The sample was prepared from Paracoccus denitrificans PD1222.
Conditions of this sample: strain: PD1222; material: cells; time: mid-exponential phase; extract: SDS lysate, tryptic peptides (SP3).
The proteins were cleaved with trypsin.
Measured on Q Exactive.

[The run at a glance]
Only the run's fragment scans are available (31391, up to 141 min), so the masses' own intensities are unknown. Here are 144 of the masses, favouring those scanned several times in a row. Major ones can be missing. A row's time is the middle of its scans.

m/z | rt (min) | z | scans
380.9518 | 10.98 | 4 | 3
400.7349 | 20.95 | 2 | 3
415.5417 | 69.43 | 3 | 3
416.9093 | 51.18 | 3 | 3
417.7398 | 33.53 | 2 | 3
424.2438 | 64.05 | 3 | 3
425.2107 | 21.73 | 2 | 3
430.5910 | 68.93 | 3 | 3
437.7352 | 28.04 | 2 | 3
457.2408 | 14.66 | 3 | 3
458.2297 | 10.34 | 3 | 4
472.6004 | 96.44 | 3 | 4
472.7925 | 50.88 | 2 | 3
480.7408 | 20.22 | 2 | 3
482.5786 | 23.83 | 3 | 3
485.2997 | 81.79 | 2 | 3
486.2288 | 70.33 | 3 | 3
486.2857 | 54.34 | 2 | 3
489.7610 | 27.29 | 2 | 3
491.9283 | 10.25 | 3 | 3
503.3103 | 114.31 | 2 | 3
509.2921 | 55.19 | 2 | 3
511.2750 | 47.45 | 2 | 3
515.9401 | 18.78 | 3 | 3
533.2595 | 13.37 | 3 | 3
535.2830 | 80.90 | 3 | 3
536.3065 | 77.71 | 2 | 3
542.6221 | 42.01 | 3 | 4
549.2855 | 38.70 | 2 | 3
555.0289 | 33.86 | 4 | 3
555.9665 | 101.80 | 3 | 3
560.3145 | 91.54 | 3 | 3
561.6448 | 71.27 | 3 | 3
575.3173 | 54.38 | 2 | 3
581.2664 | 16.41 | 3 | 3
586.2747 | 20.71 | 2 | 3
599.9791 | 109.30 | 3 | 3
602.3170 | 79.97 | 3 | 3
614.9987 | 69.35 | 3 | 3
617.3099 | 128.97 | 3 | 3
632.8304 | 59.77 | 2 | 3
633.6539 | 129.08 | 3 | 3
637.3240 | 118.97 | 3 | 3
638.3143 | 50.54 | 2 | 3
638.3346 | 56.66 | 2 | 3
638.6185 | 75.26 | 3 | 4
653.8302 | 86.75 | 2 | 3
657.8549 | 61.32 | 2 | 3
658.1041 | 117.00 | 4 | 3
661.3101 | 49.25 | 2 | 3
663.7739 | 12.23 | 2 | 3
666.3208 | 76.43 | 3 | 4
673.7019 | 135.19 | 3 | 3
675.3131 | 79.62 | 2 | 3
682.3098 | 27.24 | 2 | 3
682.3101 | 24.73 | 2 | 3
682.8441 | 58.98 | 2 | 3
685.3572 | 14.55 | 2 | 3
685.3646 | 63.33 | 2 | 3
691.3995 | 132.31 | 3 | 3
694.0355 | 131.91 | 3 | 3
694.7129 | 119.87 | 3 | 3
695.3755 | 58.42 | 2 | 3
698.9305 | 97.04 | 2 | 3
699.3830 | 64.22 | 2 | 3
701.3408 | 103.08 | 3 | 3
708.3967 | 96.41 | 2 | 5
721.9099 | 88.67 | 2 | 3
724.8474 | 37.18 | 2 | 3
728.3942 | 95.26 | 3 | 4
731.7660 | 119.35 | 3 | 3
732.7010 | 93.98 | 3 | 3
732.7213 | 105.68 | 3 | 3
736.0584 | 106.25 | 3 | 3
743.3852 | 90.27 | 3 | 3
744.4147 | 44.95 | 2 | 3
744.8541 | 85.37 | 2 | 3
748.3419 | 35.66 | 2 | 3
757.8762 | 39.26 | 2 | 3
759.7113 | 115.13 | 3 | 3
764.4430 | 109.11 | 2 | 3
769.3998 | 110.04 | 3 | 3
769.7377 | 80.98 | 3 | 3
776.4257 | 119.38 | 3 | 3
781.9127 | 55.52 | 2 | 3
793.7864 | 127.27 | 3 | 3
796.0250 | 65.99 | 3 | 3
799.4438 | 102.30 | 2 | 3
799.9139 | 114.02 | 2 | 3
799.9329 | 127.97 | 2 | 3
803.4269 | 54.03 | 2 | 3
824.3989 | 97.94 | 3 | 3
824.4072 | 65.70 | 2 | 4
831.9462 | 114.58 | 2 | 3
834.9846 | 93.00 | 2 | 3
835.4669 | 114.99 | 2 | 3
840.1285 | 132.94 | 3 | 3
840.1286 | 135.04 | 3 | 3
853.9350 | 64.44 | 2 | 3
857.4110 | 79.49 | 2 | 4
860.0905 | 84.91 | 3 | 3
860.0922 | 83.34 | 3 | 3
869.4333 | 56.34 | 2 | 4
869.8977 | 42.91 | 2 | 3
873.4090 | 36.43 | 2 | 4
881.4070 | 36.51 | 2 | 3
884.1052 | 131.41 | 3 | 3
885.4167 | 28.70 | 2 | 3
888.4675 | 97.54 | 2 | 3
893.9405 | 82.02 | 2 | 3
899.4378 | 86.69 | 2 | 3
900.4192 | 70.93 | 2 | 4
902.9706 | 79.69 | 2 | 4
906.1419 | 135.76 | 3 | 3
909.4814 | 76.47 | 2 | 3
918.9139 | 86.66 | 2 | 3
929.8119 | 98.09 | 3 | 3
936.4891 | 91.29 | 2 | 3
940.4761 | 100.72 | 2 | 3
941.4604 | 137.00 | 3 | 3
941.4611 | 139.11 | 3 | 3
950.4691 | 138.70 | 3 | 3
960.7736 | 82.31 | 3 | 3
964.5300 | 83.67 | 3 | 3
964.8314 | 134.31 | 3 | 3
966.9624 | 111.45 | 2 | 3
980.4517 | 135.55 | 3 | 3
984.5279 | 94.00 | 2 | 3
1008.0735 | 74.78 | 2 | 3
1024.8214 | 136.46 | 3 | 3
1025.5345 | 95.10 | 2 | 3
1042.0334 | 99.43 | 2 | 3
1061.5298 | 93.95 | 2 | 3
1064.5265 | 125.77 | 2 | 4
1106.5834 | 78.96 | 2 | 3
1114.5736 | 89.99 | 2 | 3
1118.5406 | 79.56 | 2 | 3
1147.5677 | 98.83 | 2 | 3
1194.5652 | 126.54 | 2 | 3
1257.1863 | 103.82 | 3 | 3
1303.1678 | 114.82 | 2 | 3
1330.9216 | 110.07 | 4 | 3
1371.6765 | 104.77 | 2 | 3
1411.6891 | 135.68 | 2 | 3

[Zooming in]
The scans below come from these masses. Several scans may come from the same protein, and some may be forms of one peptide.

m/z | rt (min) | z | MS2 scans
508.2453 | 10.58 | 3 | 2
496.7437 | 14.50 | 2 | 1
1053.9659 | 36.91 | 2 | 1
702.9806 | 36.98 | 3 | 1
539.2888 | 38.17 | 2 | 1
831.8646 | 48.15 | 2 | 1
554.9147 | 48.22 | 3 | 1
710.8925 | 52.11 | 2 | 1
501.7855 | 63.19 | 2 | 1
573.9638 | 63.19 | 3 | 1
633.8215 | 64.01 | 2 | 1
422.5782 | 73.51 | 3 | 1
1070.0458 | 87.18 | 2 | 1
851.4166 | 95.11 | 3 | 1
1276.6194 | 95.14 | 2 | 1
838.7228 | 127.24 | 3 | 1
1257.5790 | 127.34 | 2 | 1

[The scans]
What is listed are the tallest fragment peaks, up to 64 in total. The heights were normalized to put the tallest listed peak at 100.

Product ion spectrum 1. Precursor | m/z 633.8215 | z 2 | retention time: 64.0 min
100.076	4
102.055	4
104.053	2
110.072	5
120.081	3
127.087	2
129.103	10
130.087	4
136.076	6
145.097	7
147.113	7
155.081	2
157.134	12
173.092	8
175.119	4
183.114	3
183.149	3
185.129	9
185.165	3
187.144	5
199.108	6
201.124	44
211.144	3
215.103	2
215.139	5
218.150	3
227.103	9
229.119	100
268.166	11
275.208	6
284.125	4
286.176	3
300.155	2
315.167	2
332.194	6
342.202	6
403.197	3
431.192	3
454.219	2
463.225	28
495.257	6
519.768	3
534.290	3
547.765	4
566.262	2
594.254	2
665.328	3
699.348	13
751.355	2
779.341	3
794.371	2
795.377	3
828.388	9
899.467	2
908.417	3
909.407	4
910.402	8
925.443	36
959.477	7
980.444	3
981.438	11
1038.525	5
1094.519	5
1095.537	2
Fragment matches:
- 147.113: y1 +K
- 218.150: y2 +A
- 332.194: y3 +N
- 495.257: y4 +Y
- 699.348: y6 +GF
- 828.388: y7 +E
- 925.443: y8 +P
- 463.225: y8^2
- 1038.525: y9 +L
- 519.768: y9^2
- 229.119: b2 +VE
- 342.202: b3 +L
- 129.103: y1-H2O
- 130.087: y1-NH3
- 315.167: y3-NH3
- 908.417: y8-NH3
- 454.219: y8-H2O^2
- 201.124: a2
- 183.149: LP-CO internal
- 199.108: PE-CO internal
- 211.144: LP internal
- 227.103: PE internal
- 284.125: PEG internal
- 431.192: PEGF internal
- 594.254: PEGFY internal
- 102.055: imm. E
- 120.081: imm. F
- 136.076: imm. Y
Peptide candidates:
1. VELPEGFYNAK - near certain, 99%
Source protein: YncI copper-binding domain-containing protein (Pden_4444, A1BAG4)

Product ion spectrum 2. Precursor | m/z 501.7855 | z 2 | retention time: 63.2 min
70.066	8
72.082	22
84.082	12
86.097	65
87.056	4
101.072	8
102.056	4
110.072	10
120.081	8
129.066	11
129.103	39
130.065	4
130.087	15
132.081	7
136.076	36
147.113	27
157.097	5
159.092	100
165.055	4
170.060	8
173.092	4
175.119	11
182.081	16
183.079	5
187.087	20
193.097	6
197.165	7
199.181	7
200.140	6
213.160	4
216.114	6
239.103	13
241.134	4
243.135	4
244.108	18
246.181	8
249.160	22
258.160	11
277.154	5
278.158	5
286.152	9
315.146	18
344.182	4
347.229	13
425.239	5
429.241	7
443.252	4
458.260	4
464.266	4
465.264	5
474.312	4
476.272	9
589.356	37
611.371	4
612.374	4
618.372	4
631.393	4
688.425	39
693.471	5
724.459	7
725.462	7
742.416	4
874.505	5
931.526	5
Fragment matches:
- 147.113: y1 +K
- 246.181: y2 +V
- 347.229: y3 +T
- 476.272: y4 +E
- 589.356: y5 +L
- 688.425: y6 +V
- 874.505: y7 +W
- 931.526: y8 +G
- 129.066: b2 +AG
- 315.146: b3 +W
- 129.103: y1-H2O
- 130.087: y1-NH3
- 458.260: y4-H2O
- 429.241: y7-NH3^2
- 101.072: a2
- 213.160: VL internal
- 216.114: GW-CO internal
- 243.135: LE internal
- 244.108: GW internal
- 344.182: LET internal
- 443.252: VLET internal
- 72.082: imm. V
- 84.082: imm. K-NH3
- 86.097: imm. L/I
- 102.056: imm. E
- 159.092: imm. W
Peptide candidates:
1. AGWVLETVK - near certain, 99%
Source protein: YncI copper-binding domain-containing protein (Pden_4444, A1BAG4)

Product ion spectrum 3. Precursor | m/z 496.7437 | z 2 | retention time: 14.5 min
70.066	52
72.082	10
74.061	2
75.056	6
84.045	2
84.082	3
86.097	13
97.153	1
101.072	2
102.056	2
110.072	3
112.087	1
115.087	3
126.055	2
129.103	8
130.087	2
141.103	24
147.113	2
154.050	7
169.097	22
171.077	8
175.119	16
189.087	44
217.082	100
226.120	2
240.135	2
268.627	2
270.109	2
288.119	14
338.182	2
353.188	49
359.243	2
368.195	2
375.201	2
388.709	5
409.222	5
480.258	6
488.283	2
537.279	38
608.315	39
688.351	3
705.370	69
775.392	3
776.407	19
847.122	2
Fragment matches:
- 175.119: y1 +R
- 338.182: y2 +Y
- 409.222: y3 +A
- 480.258: y4 +A
- 537.279: y5 +G
- 608.315: y6 +A
- 705.370: y7 +P
- 353.188: y7^2
- 776.407: y8 +A
- 388.709: y8^2
- 217.082: b2 +SE
- 288.119: b3 +A
- 270.109: b3-H2O
- 189.087: a2
- 141.103: AP-CO internal
- 169.097: AP internal
- 226.120: PAG internal
- 240.135: APA internal
- 368.195: PAGAA internal
- 70.066: imm. P
- 84.045: imm. E-H2O
- 102.056: imm. E
- 112.087: imm. R-NH3
Peptide candidates:
1. SEAPAGAAYR - near certain, 99%
Source protein: YncI copper-binding domain-containing protein (Pden_4444, A1BAG4)

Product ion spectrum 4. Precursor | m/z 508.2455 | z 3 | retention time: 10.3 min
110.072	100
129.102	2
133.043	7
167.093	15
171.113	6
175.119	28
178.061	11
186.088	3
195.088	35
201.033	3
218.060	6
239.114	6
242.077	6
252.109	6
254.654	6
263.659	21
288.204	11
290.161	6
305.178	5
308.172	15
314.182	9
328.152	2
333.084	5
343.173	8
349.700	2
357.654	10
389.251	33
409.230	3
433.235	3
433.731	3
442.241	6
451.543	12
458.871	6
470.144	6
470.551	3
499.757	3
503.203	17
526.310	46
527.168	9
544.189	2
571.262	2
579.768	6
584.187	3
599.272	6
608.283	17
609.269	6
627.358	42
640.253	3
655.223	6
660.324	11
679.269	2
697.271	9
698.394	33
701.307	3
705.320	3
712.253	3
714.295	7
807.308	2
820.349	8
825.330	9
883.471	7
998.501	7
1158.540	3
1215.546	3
Fragment matches:
- 175.119: y1 +R
- 288.204: y2 +L
- 389.251: y3 +T
- 526.310: y4 +H
- 263.659: y4^2
- 627.358: y5 +T
- 314.182: y5^2
- 698.394: y6 +A
- 349.700: y6^2
- 883.471: y8 +GQ
- 442.241: y8^2
- 998.501: y9 +D
- 499.757: y9^2
- 1158.540: y10 +C[Carbamidomethyl]
- 579.768: y10^2
- 1215.546: y11 +G
- 608.283: y11^2
- 451.543: y12^3 +H
- 705.320: y13^2 +G
- 470.551: y13^3
- 171.113: b2 +IG
- 308.172: b3 +H
- 640.253: b6 +GC[Carbamidomethyl]D
- 697.271: b7 +G
- 825.330: b8 +Q
- 254.654: y4-H2O^2
- 305.178: y5-H2O^2
- 433.235: y8-H2O^2
- 433.731: y8-NH3^2
- 571.262: y10-NH3^2
- 599.272: y11-H2O^2
- 290.161: b3-H2O
- 679.269: b7-H2O
- 167.093: GH-CO internal
- 186.088: GQ internal
- 195.088: GH internal
- 218.060: GC[Carbamidomethyl] internal
- 239.114: TH internal
- 252.109: GHG internal
- 333.084: GC[Carbamidomethyl]D internal
- 470.144: HGC[Carbamidomethyl]D internal
- 110.072: imm. H
- 133.043: imm. C(cam)
Peptide candidates:
1. IGHGC[Carbamidomethyl]DGQATHTLR - near certain, 99%
Source protein: YncI copper-binding domain-containing protein (Pden_4444, A1BAG4)

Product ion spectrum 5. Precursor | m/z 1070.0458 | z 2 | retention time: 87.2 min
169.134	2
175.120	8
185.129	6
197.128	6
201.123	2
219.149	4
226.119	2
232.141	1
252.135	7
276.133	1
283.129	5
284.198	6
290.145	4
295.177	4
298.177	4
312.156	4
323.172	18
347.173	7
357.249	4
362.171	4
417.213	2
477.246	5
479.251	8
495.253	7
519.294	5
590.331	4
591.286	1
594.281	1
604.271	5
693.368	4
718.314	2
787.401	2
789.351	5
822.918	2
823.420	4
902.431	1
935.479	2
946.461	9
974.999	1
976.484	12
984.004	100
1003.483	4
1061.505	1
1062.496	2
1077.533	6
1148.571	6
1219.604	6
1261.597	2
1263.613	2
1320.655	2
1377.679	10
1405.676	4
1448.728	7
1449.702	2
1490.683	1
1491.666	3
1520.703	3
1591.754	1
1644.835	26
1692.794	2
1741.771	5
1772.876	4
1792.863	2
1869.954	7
Fragment matches:
- 175.120: y1 +R
- 290.145: y2 +D
- 604.271: y6
- 718.314: y7 +N
- 789.351: y8 +A
- 902.431: y9 +I
- 1003.483: y10 +T
- 1320.655: y13 +GFL
- 1377.679: y14 +G
- 1448.728: y15 +A
- 1644.835: y17 +PV
- 822.918: y17^2
- 1772.876: y19 +GA
- 1869.954: y20 +P
- 935.479: y20^2
- 984.004: y21^2 +P
- 495.253: b6
- 974.999: y21-H2O^2
- 252.135: b3-H2O
- 477.246: b6-H2O
- 169.134: PV-CO internal
- 185.129: IA internal
- 197.128: PV internal
- 226.119: PGA internal
- 323.172: PPGA internal
- 519.294: PPGAPV internal
- 823.420: y17^2 M+1
Peptide candidates:
1. ATPPGAPVAGGFLTIANGGAEDR - near certain, 99%
Source protein: YncI copper-binding domain-containing protein (Pden_4444, A1BAG4)

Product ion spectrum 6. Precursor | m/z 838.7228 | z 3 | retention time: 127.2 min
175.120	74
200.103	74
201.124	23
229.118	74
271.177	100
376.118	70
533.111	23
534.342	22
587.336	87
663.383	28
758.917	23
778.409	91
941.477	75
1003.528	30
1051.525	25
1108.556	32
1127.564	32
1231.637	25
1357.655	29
Fragment matches:
- 175.120: y1 +R
- 534.342: y4 +FVI
- 663.383: y5 +E
- 778.409: y6 +D
- 941.477: y7 +Y
- 1127.564: y8 +W
- 229.118: b2 +EV
- 271.177: y2-NH3
- 201.124: a2
Peptide candidates:
1. EVIWSGDELQDDWYDEFVIR - very likely, 90%
Source protein: YncI copper-binding domain-containing protein (Pden_4444, A1BAG4)
Probably mixed in: AAGVILDLEDFHDLSETVPLMAR (3+), giving b3 200.103, y5 587.336, y9 1003.528, y11 1231.637

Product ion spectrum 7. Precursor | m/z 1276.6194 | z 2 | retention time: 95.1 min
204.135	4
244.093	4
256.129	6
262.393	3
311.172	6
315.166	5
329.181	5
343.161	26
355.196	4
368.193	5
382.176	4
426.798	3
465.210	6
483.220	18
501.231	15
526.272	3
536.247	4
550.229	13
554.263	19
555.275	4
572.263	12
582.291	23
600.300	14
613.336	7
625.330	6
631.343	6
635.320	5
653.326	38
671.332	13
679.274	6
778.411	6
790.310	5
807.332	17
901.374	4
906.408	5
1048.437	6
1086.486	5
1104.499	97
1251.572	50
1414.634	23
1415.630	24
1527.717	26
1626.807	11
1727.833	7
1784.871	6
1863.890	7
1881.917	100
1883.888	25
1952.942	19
Fragment matches:
- 204.135: y2 +GK
- 550.229: y5 +C[Carbamidomethyl]AD
- 679.274: y6 +E
- 807.332: y7 +Q
- 906.408: y8 +V
- 1104.499: y10 +PT
- 1251.572: y11 +F
- 1414.634: y12 +Y
- 1527.717: y13 +L
- 1727.833: y15 +TV
- 1784.871: y16 +G
- 1881.917: y17 +P
- 1952.942: y18 +A
- 315.166: b4
- 501.231: b6 +AD
- 600.300: b7 +V
- 671.332: b8 +A
- 790.310: y7-NH3
- 1086.486: y10-H2O
- 1863.890: y17-H2O
- 368.193: b5-H2O
- 483.220: b6-H2O
- 582.291: b7-H2O
- 653.326: b8-H2O
- 244.093: GAD internal
- 256.129: PGT internal
- 311.172: TVQ-H2O internal
- 329.181: TVQ internal
- 343.161: VGAD internal
- 355.196: PGTV internal
- 555.275: PTVQE internal
- 631.343: PGTVLY internal
- 1415.630: y12 M+1
Peptide candidates:
1. GTVGADVAPGTVLYFPTVQEC[Carbamidomethyl]ADGK - near certain, 99%
Source protein: YncI copper-binding domain-containing protein (Pden_4444, A1BAG4)

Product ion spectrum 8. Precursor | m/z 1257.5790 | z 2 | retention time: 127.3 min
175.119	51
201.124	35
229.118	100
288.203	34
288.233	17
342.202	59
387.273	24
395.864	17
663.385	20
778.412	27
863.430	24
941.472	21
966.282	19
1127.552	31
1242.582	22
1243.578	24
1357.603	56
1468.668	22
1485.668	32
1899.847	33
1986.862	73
The same neutral mass as scan 6, in a different charge state and at about the same time. Recurring here: scan 6's b2, y1, y5, y6, y7 and y8.
Fragment matches:
- 175.119: y1 +R
- 288.203: y2 +I
- 387.273: y3 +V
- 663.385: y5 +EF
- 778.412: y6 +D
- 941.472: y7 +Y
- 1127.552: y8 +W
- 1242.582: y9 +D
- 1357.603: y10 +D
- 1485.668: y11 +Q
- 1899.847: y15
- 1986.862: y16 +S
- 229.118: b2 +EV
- 342.202: b3 +I
- 201.124: a2
- 1243.578: y9 M+1
Peptide candidates:
1. EVIWSGDELQDDWYDEFVIR - near certain, 99%
Source protein: YncI copper-binding domain-containing protein (Pden_4444, A1BAG4)

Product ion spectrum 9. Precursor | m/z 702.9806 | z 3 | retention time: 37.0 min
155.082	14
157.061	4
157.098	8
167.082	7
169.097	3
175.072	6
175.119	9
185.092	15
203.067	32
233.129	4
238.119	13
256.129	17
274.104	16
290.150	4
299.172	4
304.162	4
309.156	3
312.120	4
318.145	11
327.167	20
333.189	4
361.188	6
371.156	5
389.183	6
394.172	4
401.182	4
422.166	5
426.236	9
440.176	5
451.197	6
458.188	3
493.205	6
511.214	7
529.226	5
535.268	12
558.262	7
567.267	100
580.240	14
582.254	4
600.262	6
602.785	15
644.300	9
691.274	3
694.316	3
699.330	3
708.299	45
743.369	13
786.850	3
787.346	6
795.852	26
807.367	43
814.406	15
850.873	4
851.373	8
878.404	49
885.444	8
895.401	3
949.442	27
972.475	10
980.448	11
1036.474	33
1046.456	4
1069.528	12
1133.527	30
Fragment matches:
- 175.119: y1 +R
- 333.189: y3 +GT
- 694.316: y6 +MTE
- 980.448: y9 +GTQ
- 795.852: y14^2
- 895.401: y16^2 +AQ
- 155.082: b2 +GP
- 318.145: b3 +Y
- 389.183: b4 +A
- 786.850: y14-H2O^2
- 787.346: y14-NH3^2
- 850.873: y15-H2O^2
- 851.373: y15-NH3^2
- 290.150: a3
- 361.188: a4
Peptide candidates:
1. GPYAQPFDNHGTQMTEGTR - very likely, 90%
Source protein: YncI copper-binding domain-containing protein (Pden_4444, A1BAG4)
Probably mixed in: SDAPSAAVQEM[Oxidation]ER (2+), giving b2 203.067, b3 274.104, y2 304.162, b4 371.156, y3 451.197, b5 458.188, b6 529.226, y4 580.240, b7 600.262, b8 699.330, y5 708.299, y6 807.367, y7 878.404, y8 949.442, y9 1036.474, y10 1133.527

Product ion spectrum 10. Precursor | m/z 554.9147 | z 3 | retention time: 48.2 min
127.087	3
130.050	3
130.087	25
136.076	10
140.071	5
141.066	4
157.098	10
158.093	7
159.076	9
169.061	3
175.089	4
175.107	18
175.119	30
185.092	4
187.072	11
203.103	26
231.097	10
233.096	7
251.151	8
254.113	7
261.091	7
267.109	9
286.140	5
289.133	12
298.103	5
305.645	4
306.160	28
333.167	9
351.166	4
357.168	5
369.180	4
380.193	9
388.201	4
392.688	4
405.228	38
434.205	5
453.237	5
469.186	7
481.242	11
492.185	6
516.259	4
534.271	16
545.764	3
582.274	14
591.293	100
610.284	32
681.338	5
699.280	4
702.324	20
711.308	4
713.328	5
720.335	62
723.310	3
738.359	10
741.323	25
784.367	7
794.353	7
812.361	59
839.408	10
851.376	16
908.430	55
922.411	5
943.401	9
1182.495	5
Fragment matches:
- 175.119: y1 +R
- 306.160: y2 +M
- 405.228: y3 +V
- 534.271: y4 +E
- 591.293: y5 +G
- 720.335: y6 +E
- 851.376: y7 +M
- 922.411: y8 +A
- 1182.495: y10 +EM
- 231.097: b2 +TE
- 481.242: b4 +IH
- 610.284: b5 +E
- 305.645: b5^2
- 741.323: b6 +M
- 812.361: b7 +A
- 943.401: b8 +M
- 158.093: y1-NH3
- 289.133: y2-NH3
- 388.201: y3-NH3
- 516.259: y4-H2O
- 702.324: y6-H2O
- 723.310: b6-H2O
- 794.353: b7-H2O
- 203.103: a2
- 713.328: a6
- 784.367: a7
- 159.076: EG-CO internal
- 169.061: EG-H2O internal
- 187.072: EG internal
- 233.096: EM-CO internal
- 251.151: IH internal
- 261.091: EM internal
- 267.109: HE internal
- 286.140: GEV internal
- 380.193: EIH internal
- 469.186: HEMA internal
Peptide candidates:
1. TEIHEMAMEGEVMR - near certain, 99%
Source protein: YncI copper-binding domain-containing protein (Pden_4444, A1BAG4)

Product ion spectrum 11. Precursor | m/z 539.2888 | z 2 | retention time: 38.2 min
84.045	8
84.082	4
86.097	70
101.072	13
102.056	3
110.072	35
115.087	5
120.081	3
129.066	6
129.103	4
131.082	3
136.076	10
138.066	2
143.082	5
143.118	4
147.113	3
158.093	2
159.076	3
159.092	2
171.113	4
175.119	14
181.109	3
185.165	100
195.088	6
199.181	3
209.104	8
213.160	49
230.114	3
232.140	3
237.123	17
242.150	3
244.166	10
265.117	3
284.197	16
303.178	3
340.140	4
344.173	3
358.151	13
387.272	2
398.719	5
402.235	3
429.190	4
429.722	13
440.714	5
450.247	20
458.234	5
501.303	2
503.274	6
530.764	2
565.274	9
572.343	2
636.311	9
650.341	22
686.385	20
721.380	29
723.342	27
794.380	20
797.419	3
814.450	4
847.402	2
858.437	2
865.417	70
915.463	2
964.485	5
Fragment matches:
- 175.119: y1 +R
- 232.140: y2 +G
- 303.178: y3 +A
- 450.247: y4 +F
- 565.274: y5 +D
- 636.311: y6 +A
- 723.342: y7 +S
- 794.380: y8 +A
- 865.417: y9 +A
- 964.485: y10 +V
- 213.160: b2 +LV
- 284.197: b3 +A
- 158.093: y1-NH3
- 847.402: y9-H2O
- 185.165: a2
- 101.072: AG-CO internal
- 115.087: AA-CO internal
- 129.066: AG internal
- 131.082: AS-CO internal
- 143.082: AA internal
- 143.118: VA-CO internal
- 159.076: AS internal
- 171.113: VA internal
- 230.114: AAS internal
- 242.150: VAA internal
- 86.097: imm. L/I
- 120.081: imm. F
Peptide candidates:
1. LVAASADFAGR - near certain, 99%
Source protein: YncI copper-binding domain-containing protein (Pden_4444, A1BAG4)
Probably mixed in: YGHAFAAWR (2+), giving b3 358.151, b4 429.190, y4 503.274, y5 650.341, y6 721.380, y7 858.437, y8 915.463

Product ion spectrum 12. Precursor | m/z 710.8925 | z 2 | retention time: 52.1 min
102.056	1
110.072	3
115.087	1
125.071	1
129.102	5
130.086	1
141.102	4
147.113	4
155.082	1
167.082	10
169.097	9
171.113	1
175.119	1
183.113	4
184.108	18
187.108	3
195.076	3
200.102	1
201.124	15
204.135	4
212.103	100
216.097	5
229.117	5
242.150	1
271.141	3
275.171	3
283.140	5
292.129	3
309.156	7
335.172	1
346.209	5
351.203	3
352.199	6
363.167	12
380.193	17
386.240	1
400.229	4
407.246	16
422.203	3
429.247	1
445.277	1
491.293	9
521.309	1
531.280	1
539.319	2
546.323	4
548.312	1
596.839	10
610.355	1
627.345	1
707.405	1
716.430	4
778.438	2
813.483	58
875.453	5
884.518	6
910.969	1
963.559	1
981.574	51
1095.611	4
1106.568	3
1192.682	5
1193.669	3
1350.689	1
Fragment matches:
- 147.113: y1 +K
- 204.135: y2 +G
- 275.171: y3 +A
- 346.209: y4 +A
- 445.277: y5 +V
- 546.323: y6 +T
- 716.430: y8 +GL
- 813.483: y9 +P
- 407.246: y9^2
- 884.518: y10 +A
- 981.574: y11 +P
- 491.293: y11^2
- 1095.611: y12 +N
- 548.312: y12^2
- 1192.682: y13 +P
- 596.839: y13^2
- 229.117: b2 +EV
- 875.453: b9
- 129.102: y1-H2O
- 130.086: y1-NH3
- 187.108: y2-NH3
- 963.559: y11-H2O
- 422.203: b4-H2O
- 102.056: a1
- 201.124: a2
- 141.102: PA-CO internal
- 155.082: PG internal
- 169.097: PA internal
- 171.113: GL internal
- 184.108: PN-CO internal
- 200.102: AAG internal
- 212.103: PN internal
- 242.150: VAA internal
- 283.140: NPA internal
- 309.156: PNP internal
- 380.193: PNPA internal
- 539.319: PGLTVA internal
Peptide candidates:
1. EVPNPAPGLTVAAGK - near certain, 99%
Source protein: YncI copper-binding domain-containing protein (Pden_4444, A1BAG4)

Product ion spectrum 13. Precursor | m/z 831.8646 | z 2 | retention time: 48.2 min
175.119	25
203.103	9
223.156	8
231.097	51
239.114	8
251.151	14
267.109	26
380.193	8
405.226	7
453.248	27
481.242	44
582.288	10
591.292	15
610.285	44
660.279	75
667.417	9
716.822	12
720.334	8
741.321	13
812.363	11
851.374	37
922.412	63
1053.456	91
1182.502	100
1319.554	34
The same neutral mass as scan 10, in a different charge state and at about the same time. Shared peaks include that scan's b7, y1, y3, y5, y6, y7, y8 and y10.
Fragment matches:
- 175.119: y1 +R
- 405.226: y3 +VM
- 591.292: y5 +GE
- 720.334: y6 +E
- 851.374: y7 +M
- 922.412: y8 +A
- 1053.456: y9 +M
- 1182.502: y10 +E
- 1319.554: y11 +H
- 660.279: y11^2
- 716.822: y12^2 +I
- 231.097: b2 +TE
- 481.242: b4 +IH
- 610.285: b5 +E
- 741.321: b6 +M
- 812.363: b7 +A
- 203.103: a2
- 453.248: a4
- 582.288: a5
- 223.156: IH-CO internal
- 239.114: HE-CO internal
- 251.151: IH internal
- 267.109: HE internal
- 380.193: EIH internal
Peptide candidates:
1. TEIHEMAMEGEVMR - near certain, 99%
Source protein: YncI copper-binding domain-containing protein (Pden_4444, A1BAG4)

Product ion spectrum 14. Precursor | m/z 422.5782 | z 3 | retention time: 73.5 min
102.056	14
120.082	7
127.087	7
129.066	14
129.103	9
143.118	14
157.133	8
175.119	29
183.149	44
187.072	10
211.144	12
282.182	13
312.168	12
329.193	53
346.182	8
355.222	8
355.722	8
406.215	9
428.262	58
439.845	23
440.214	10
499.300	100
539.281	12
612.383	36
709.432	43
Fragment matches:
- 175.119: y1 +R
- 329.193: y3 +GP
- 428.262: y4 +V
- 499.300: y5 +A
- 612.383: y6 +L
- 709.432: y7 +P
- 355.222: y7^2
- 129.066: b2 +AG
- 312.168: y3-NH3
- 539.281: b6-H2O
- 183.149: LP-CO internal
- 187.072: GE internal
- 211.144: LP internal
- 282.182: PLA internal
- 102.056: imm. E
Peptide candidates:
1. AGEVSLPLAVGPR - near certain, 99%
Source protein: YncI copper-binding domain-containing protein (Pden_4444, A1BAG4)

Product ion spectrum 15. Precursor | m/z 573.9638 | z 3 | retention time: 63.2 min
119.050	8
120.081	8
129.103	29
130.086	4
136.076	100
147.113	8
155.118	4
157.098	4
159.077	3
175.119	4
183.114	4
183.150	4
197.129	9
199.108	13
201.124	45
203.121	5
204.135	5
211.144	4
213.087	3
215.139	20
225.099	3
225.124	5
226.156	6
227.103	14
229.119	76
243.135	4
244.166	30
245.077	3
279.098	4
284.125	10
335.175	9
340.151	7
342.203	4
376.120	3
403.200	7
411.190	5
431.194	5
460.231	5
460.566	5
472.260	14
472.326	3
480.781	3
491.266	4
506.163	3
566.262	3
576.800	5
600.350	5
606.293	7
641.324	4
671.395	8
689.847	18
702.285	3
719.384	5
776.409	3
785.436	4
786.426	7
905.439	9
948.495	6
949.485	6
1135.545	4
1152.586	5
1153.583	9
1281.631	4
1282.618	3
Relative to scan 1, the neutral mass is about 453.24 Da heavier. The peaks in common include that scan's b2, b3 and y1. Shifted by that mass: scan 1's y2 to 671.395 (y6 here), y3 to 785.436 (y7 here), y4 to 948.495 (y8 here), y6 to 1152.586 (y10 here), y7 to 1281.631 (y11 here).
Fragment matches:
- 147.113: y1 +K
- 244.166: y2 +P
- 472.260: y4 +PM
- 600.350: y5 +K
- 671.395: y6 +A
- 785.436: y7 +N
- 948.495: y8 +Y
- 1152.586: y10 +GF
- 576.800: y10^2
- 1281.631: y11 +E
- 641.324: y11^2
- 689.847: y12^2 +P
- 460.231: y12^3
- 229.119: b2 +VE
- 342.203: b3 +L
- 129.103: y1-H2O
- 130.086: y1-NH3
- 226.156: y2-H2O
- 201.124: a2
- 183.150: LP-CO internal
- 199.108: PE-CO internal
- 211.144: LP internal
- 215.139: EL-CO internal
- 225.124: EL-H2O internal
- 227.103: PE internal
- 243.135: EL internal
- 284.125: PEG internal
- 431.194: PEGF internal
- 120.081: imm. F
- 136.076: imm. Y
- 460.566: y12^3 M+1
Peptide candidates:
1. VELPEGFYNAKPMPK - near certain, 99%
Source protein: YncI copper-binding domain-containing protein (Pden_4444, A1BAG4)

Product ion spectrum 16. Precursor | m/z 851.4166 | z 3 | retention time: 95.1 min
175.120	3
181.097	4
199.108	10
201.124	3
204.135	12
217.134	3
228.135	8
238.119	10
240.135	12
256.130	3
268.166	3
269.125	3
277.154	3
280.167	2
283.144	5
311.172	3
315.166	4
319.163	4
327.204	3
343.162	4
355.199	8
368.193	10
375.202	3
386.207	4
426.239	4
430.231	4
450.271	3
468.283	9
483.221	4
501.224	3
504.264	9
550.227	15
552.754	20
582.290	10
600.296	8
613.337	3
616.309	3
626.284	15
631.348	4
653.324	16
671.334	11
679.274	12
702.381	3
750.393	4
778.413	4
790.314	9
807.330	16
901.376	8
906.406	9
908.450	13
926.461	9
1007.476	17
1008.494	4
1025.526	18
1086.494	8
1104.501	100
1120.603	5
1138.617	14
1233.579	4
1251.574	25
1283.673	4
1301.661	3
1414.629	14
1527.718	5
The same neutral mass as scan 7, at another charge and at about the same time. Shared peaks include scan 7's y5, y6, y7, y8, y10, y11, y12 and y13.
Fragment matches:
- 204.135: y2 +GK
- 319.163: y3 +D
- 550.227: y5 +C[Carbamidomethyl]A
- 679.274: y6 +E
- 807.330: y7 +Q
- 906.406: y8 +V
- 1104.501: y10 +PT
- 552.754: y10^2
- 1251.574: y11 +F
- 626.284: y11^2
- 1414.629: y12 +Y
- 1527.718: y13 +L
- 315.166: b4
- 386.207: b5 +A
- 501.224: b6 +D
- 600.296: b7 +V
- 671.334: b8 +A
- 926.461: b11 +PGT
- 1025.526: b12 +V
- 1138.617: b13 +L
- 1301.661: b14 +Y
- 790.314: y7-NH3
- 1086.494: y10-H2O
- 1233.579: y11-H2O
- 240.135: b3-H2O
- 368.193: b5-H2O
- 483.221: b6-H2O
- 582.290: b7-H2O
- 653.324: b8-H2O
- 908.450: b11-H2O
- 1120.603: b13-H2O
- 1283.673: b14-H2O
- 181.097: PT-H2O internal
- 199.108: PT internal
- 201.124: TV internal
- 228.135: VQ internal
- 238.119: PGT-H2O internal
- 256.130: PGT internal
- 268.166: VAP internal
- 277.154: LY internal
- 343.162: VGAD internal
- 355.199: PGTV internal
- 468.283: PGTVL internal
- 631.348: PGTVLY internal
Peptide candidates:
1. GTVGADVAPGTVLYFPTVQEC[Carbamidomethyl]ADGK - near certain, 99%
Source protein: YncI copper-binding domain-containing protein (Pden_4444, A1BAG4)

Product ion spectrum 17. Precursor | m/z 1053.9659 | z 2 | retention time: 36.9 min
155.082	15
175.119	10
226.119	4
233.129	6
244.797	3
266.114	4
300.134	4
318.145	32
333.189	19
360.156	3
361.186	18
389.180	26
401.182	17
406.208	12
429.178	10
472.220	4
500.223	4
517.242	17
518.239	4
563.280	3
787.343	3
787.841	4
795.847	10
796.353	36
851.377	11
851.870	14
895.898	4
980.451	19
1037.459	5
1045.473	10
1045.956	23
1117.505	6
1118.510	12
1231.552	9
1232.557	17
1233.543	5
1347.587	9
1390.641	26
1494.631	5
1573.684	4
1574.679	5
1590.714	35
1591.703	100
The same neutral mass as scan 9, at another charge and at about the same time. Shared peaks include scan 9's b2, b3, b4, y1, y3, y9 and y14^2.
Fragment matches:
- 175.119: y1 +R
- 333.189: y3 +GT
- 563.280: y5 +TE
- 980.451: y9
- 1117.505: y10 +H
- 1231.552: y11 +N
- 795.847: y14^2 +PFD
- 155.082: b2 +GP
- 318.145: b3 +Y
- 389.180: b4 +A
- 517.242: b5 +Q
- 1573.684: y14-NH3
- 787.343: y14-NH3^2
- 851.377: y15-NH3^2
- 300.134: b3-H2O
- 361.186: a4
- 226.119: QP internal
- 360.156: PFD internal
- 787.841: y14-NH3^2 M+1
- 1574.679: y14-NH3 M+1
Peptide candidates:
1. GPYAQPFDNHGTQMTEGTR - near certain, 99%
Source protein: YncI copper-binding domain-containing protein (Pden_4444, A1BAG4)

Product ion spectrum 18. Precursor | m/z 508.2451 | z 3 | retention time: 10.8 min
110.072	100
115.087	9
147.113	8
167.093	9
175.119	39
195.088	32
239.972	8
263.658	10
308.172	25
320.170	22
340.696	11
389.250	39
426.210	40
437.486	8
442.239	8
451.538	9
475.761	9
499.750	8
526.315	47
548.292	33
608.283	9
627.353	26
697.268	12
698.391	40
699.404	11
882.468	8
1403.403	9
The same precursor as scan 4. The peaks in common include scan 4's y4, y4^2, y5, y6, y8^2, y9^2, y11^2 and y12^3.
Fragment matches:
- 175.119: y1 +R
- 389.250: y3 +TL
- 526.315: y4 +H
- 263.658: y4^2
- 627.353: y5 +T
- 698.391: y6 +A
- 442.239: y8^2 +GQ
- 499.750: y9^2 +D
- 608.283: y11^2 +GC[Carbamidomethyl]
- 451.538: y12^3 +H
- 308.172: b3 +IGH
- 697.268: b7
- 340.696: y6-H2O^2
- 167.093: GH-CO internal
- 195.088: GH internal
- 110.072: imm. H
Peptide candidates:
1. IGHGC[Carbamidomethyl]DGQATHTLR - near certain, 99%
Source protein: YncI copper-binding domain-containing protein (Pden_4444, A1BAG4)

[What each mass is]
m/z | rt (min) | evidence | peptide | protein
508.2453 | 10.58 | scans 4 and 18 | IGHGC[Carbamidomethyl]DGQATHTLR | YncI copper-binding domain-containing protein (A1BAG4)
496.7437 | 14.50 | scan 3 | SEAPAGAAYR | YncI copper-binding domain-containing protein (A1BAG4)
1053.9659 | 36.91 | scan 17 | GPYAQPFDNHGTQMTEGTR | YncI copper-binding domain-containing protein (A1BAG4)
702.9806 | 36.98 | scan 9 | GPYAQPFDNHGTQMTEGTR | YncI copper-binding domain-containing protein (A1BAG4)
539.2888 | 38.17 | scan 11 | LVAASADFAGR | YncI copper-binding domain-containing protein (A1BAG4)
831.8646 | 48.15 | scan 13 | TEIHEMAMEGEVMR | YncI copper-binding domain-containing protein (A1BAG4)
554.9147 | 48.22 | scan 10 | TEIHEMAMEGEVMR | YncI copper-binding domain-containing protein (A1BAG4)
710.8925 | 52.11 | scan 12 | EVPNPAPGLTVAAGK | YncI copper-binding domain-containing protein (A1BAG4)
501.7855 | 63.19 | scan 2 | AGWVLETVK | YncI copper-binding domain-containing protein (A1BAG4)
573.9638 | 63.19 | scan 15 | VELPEGFYNAKPMPK | YncI copper-binding domain-containing protein (A1BAG4)
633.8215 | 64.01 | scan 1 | VELPEGFYNAK | YncI copper-binding domain-containing protein (A1BAG4)
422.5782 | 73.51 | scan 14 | AGEVSLPLAVGPR | YncI copper-binding domain-containing protein (A1BAG4)
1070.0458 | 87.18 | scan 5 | ATPPGAPVAGGFLTIANGGAEDR | YncI copper-binding domain-containing protein (A1BAG4)
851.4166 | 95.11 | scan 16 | GTVGADVAPGTVLYFPTVQEC[Carbamidomethyl]ADGK | YncI copper-binding domain-containing protein (A1BAG4)
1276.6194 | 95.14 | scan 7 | GTVGADVAPGTVLYFPTVQEC[Carbamidomethyl]ADGK | YncI copper-binding domain-containing protein (A1BAG4)
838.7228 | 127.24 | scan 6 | EVIWSGDELQDDWYDEFVIR | YncI copper-binding domain-containing protein (A1BAG4)
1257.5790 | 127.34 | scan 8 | EVIWSGDELQDDWYDEFVIR | YncI copper-binding domain-containing protein (A1BAG4)

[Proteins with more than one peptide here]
- Scans 1, 2, 3, 4, 5, 6, 7, 8, 9, 10, 11, 12, 13, 14, 15, 16, 17 and 18: 13 peptides of YncI copper-binding domain-containing protein (Pden_4444, A1BAG4). These scans cover residues 34-43, 48-149, 160-174, 207-254 and 303-315 of its 328 residues.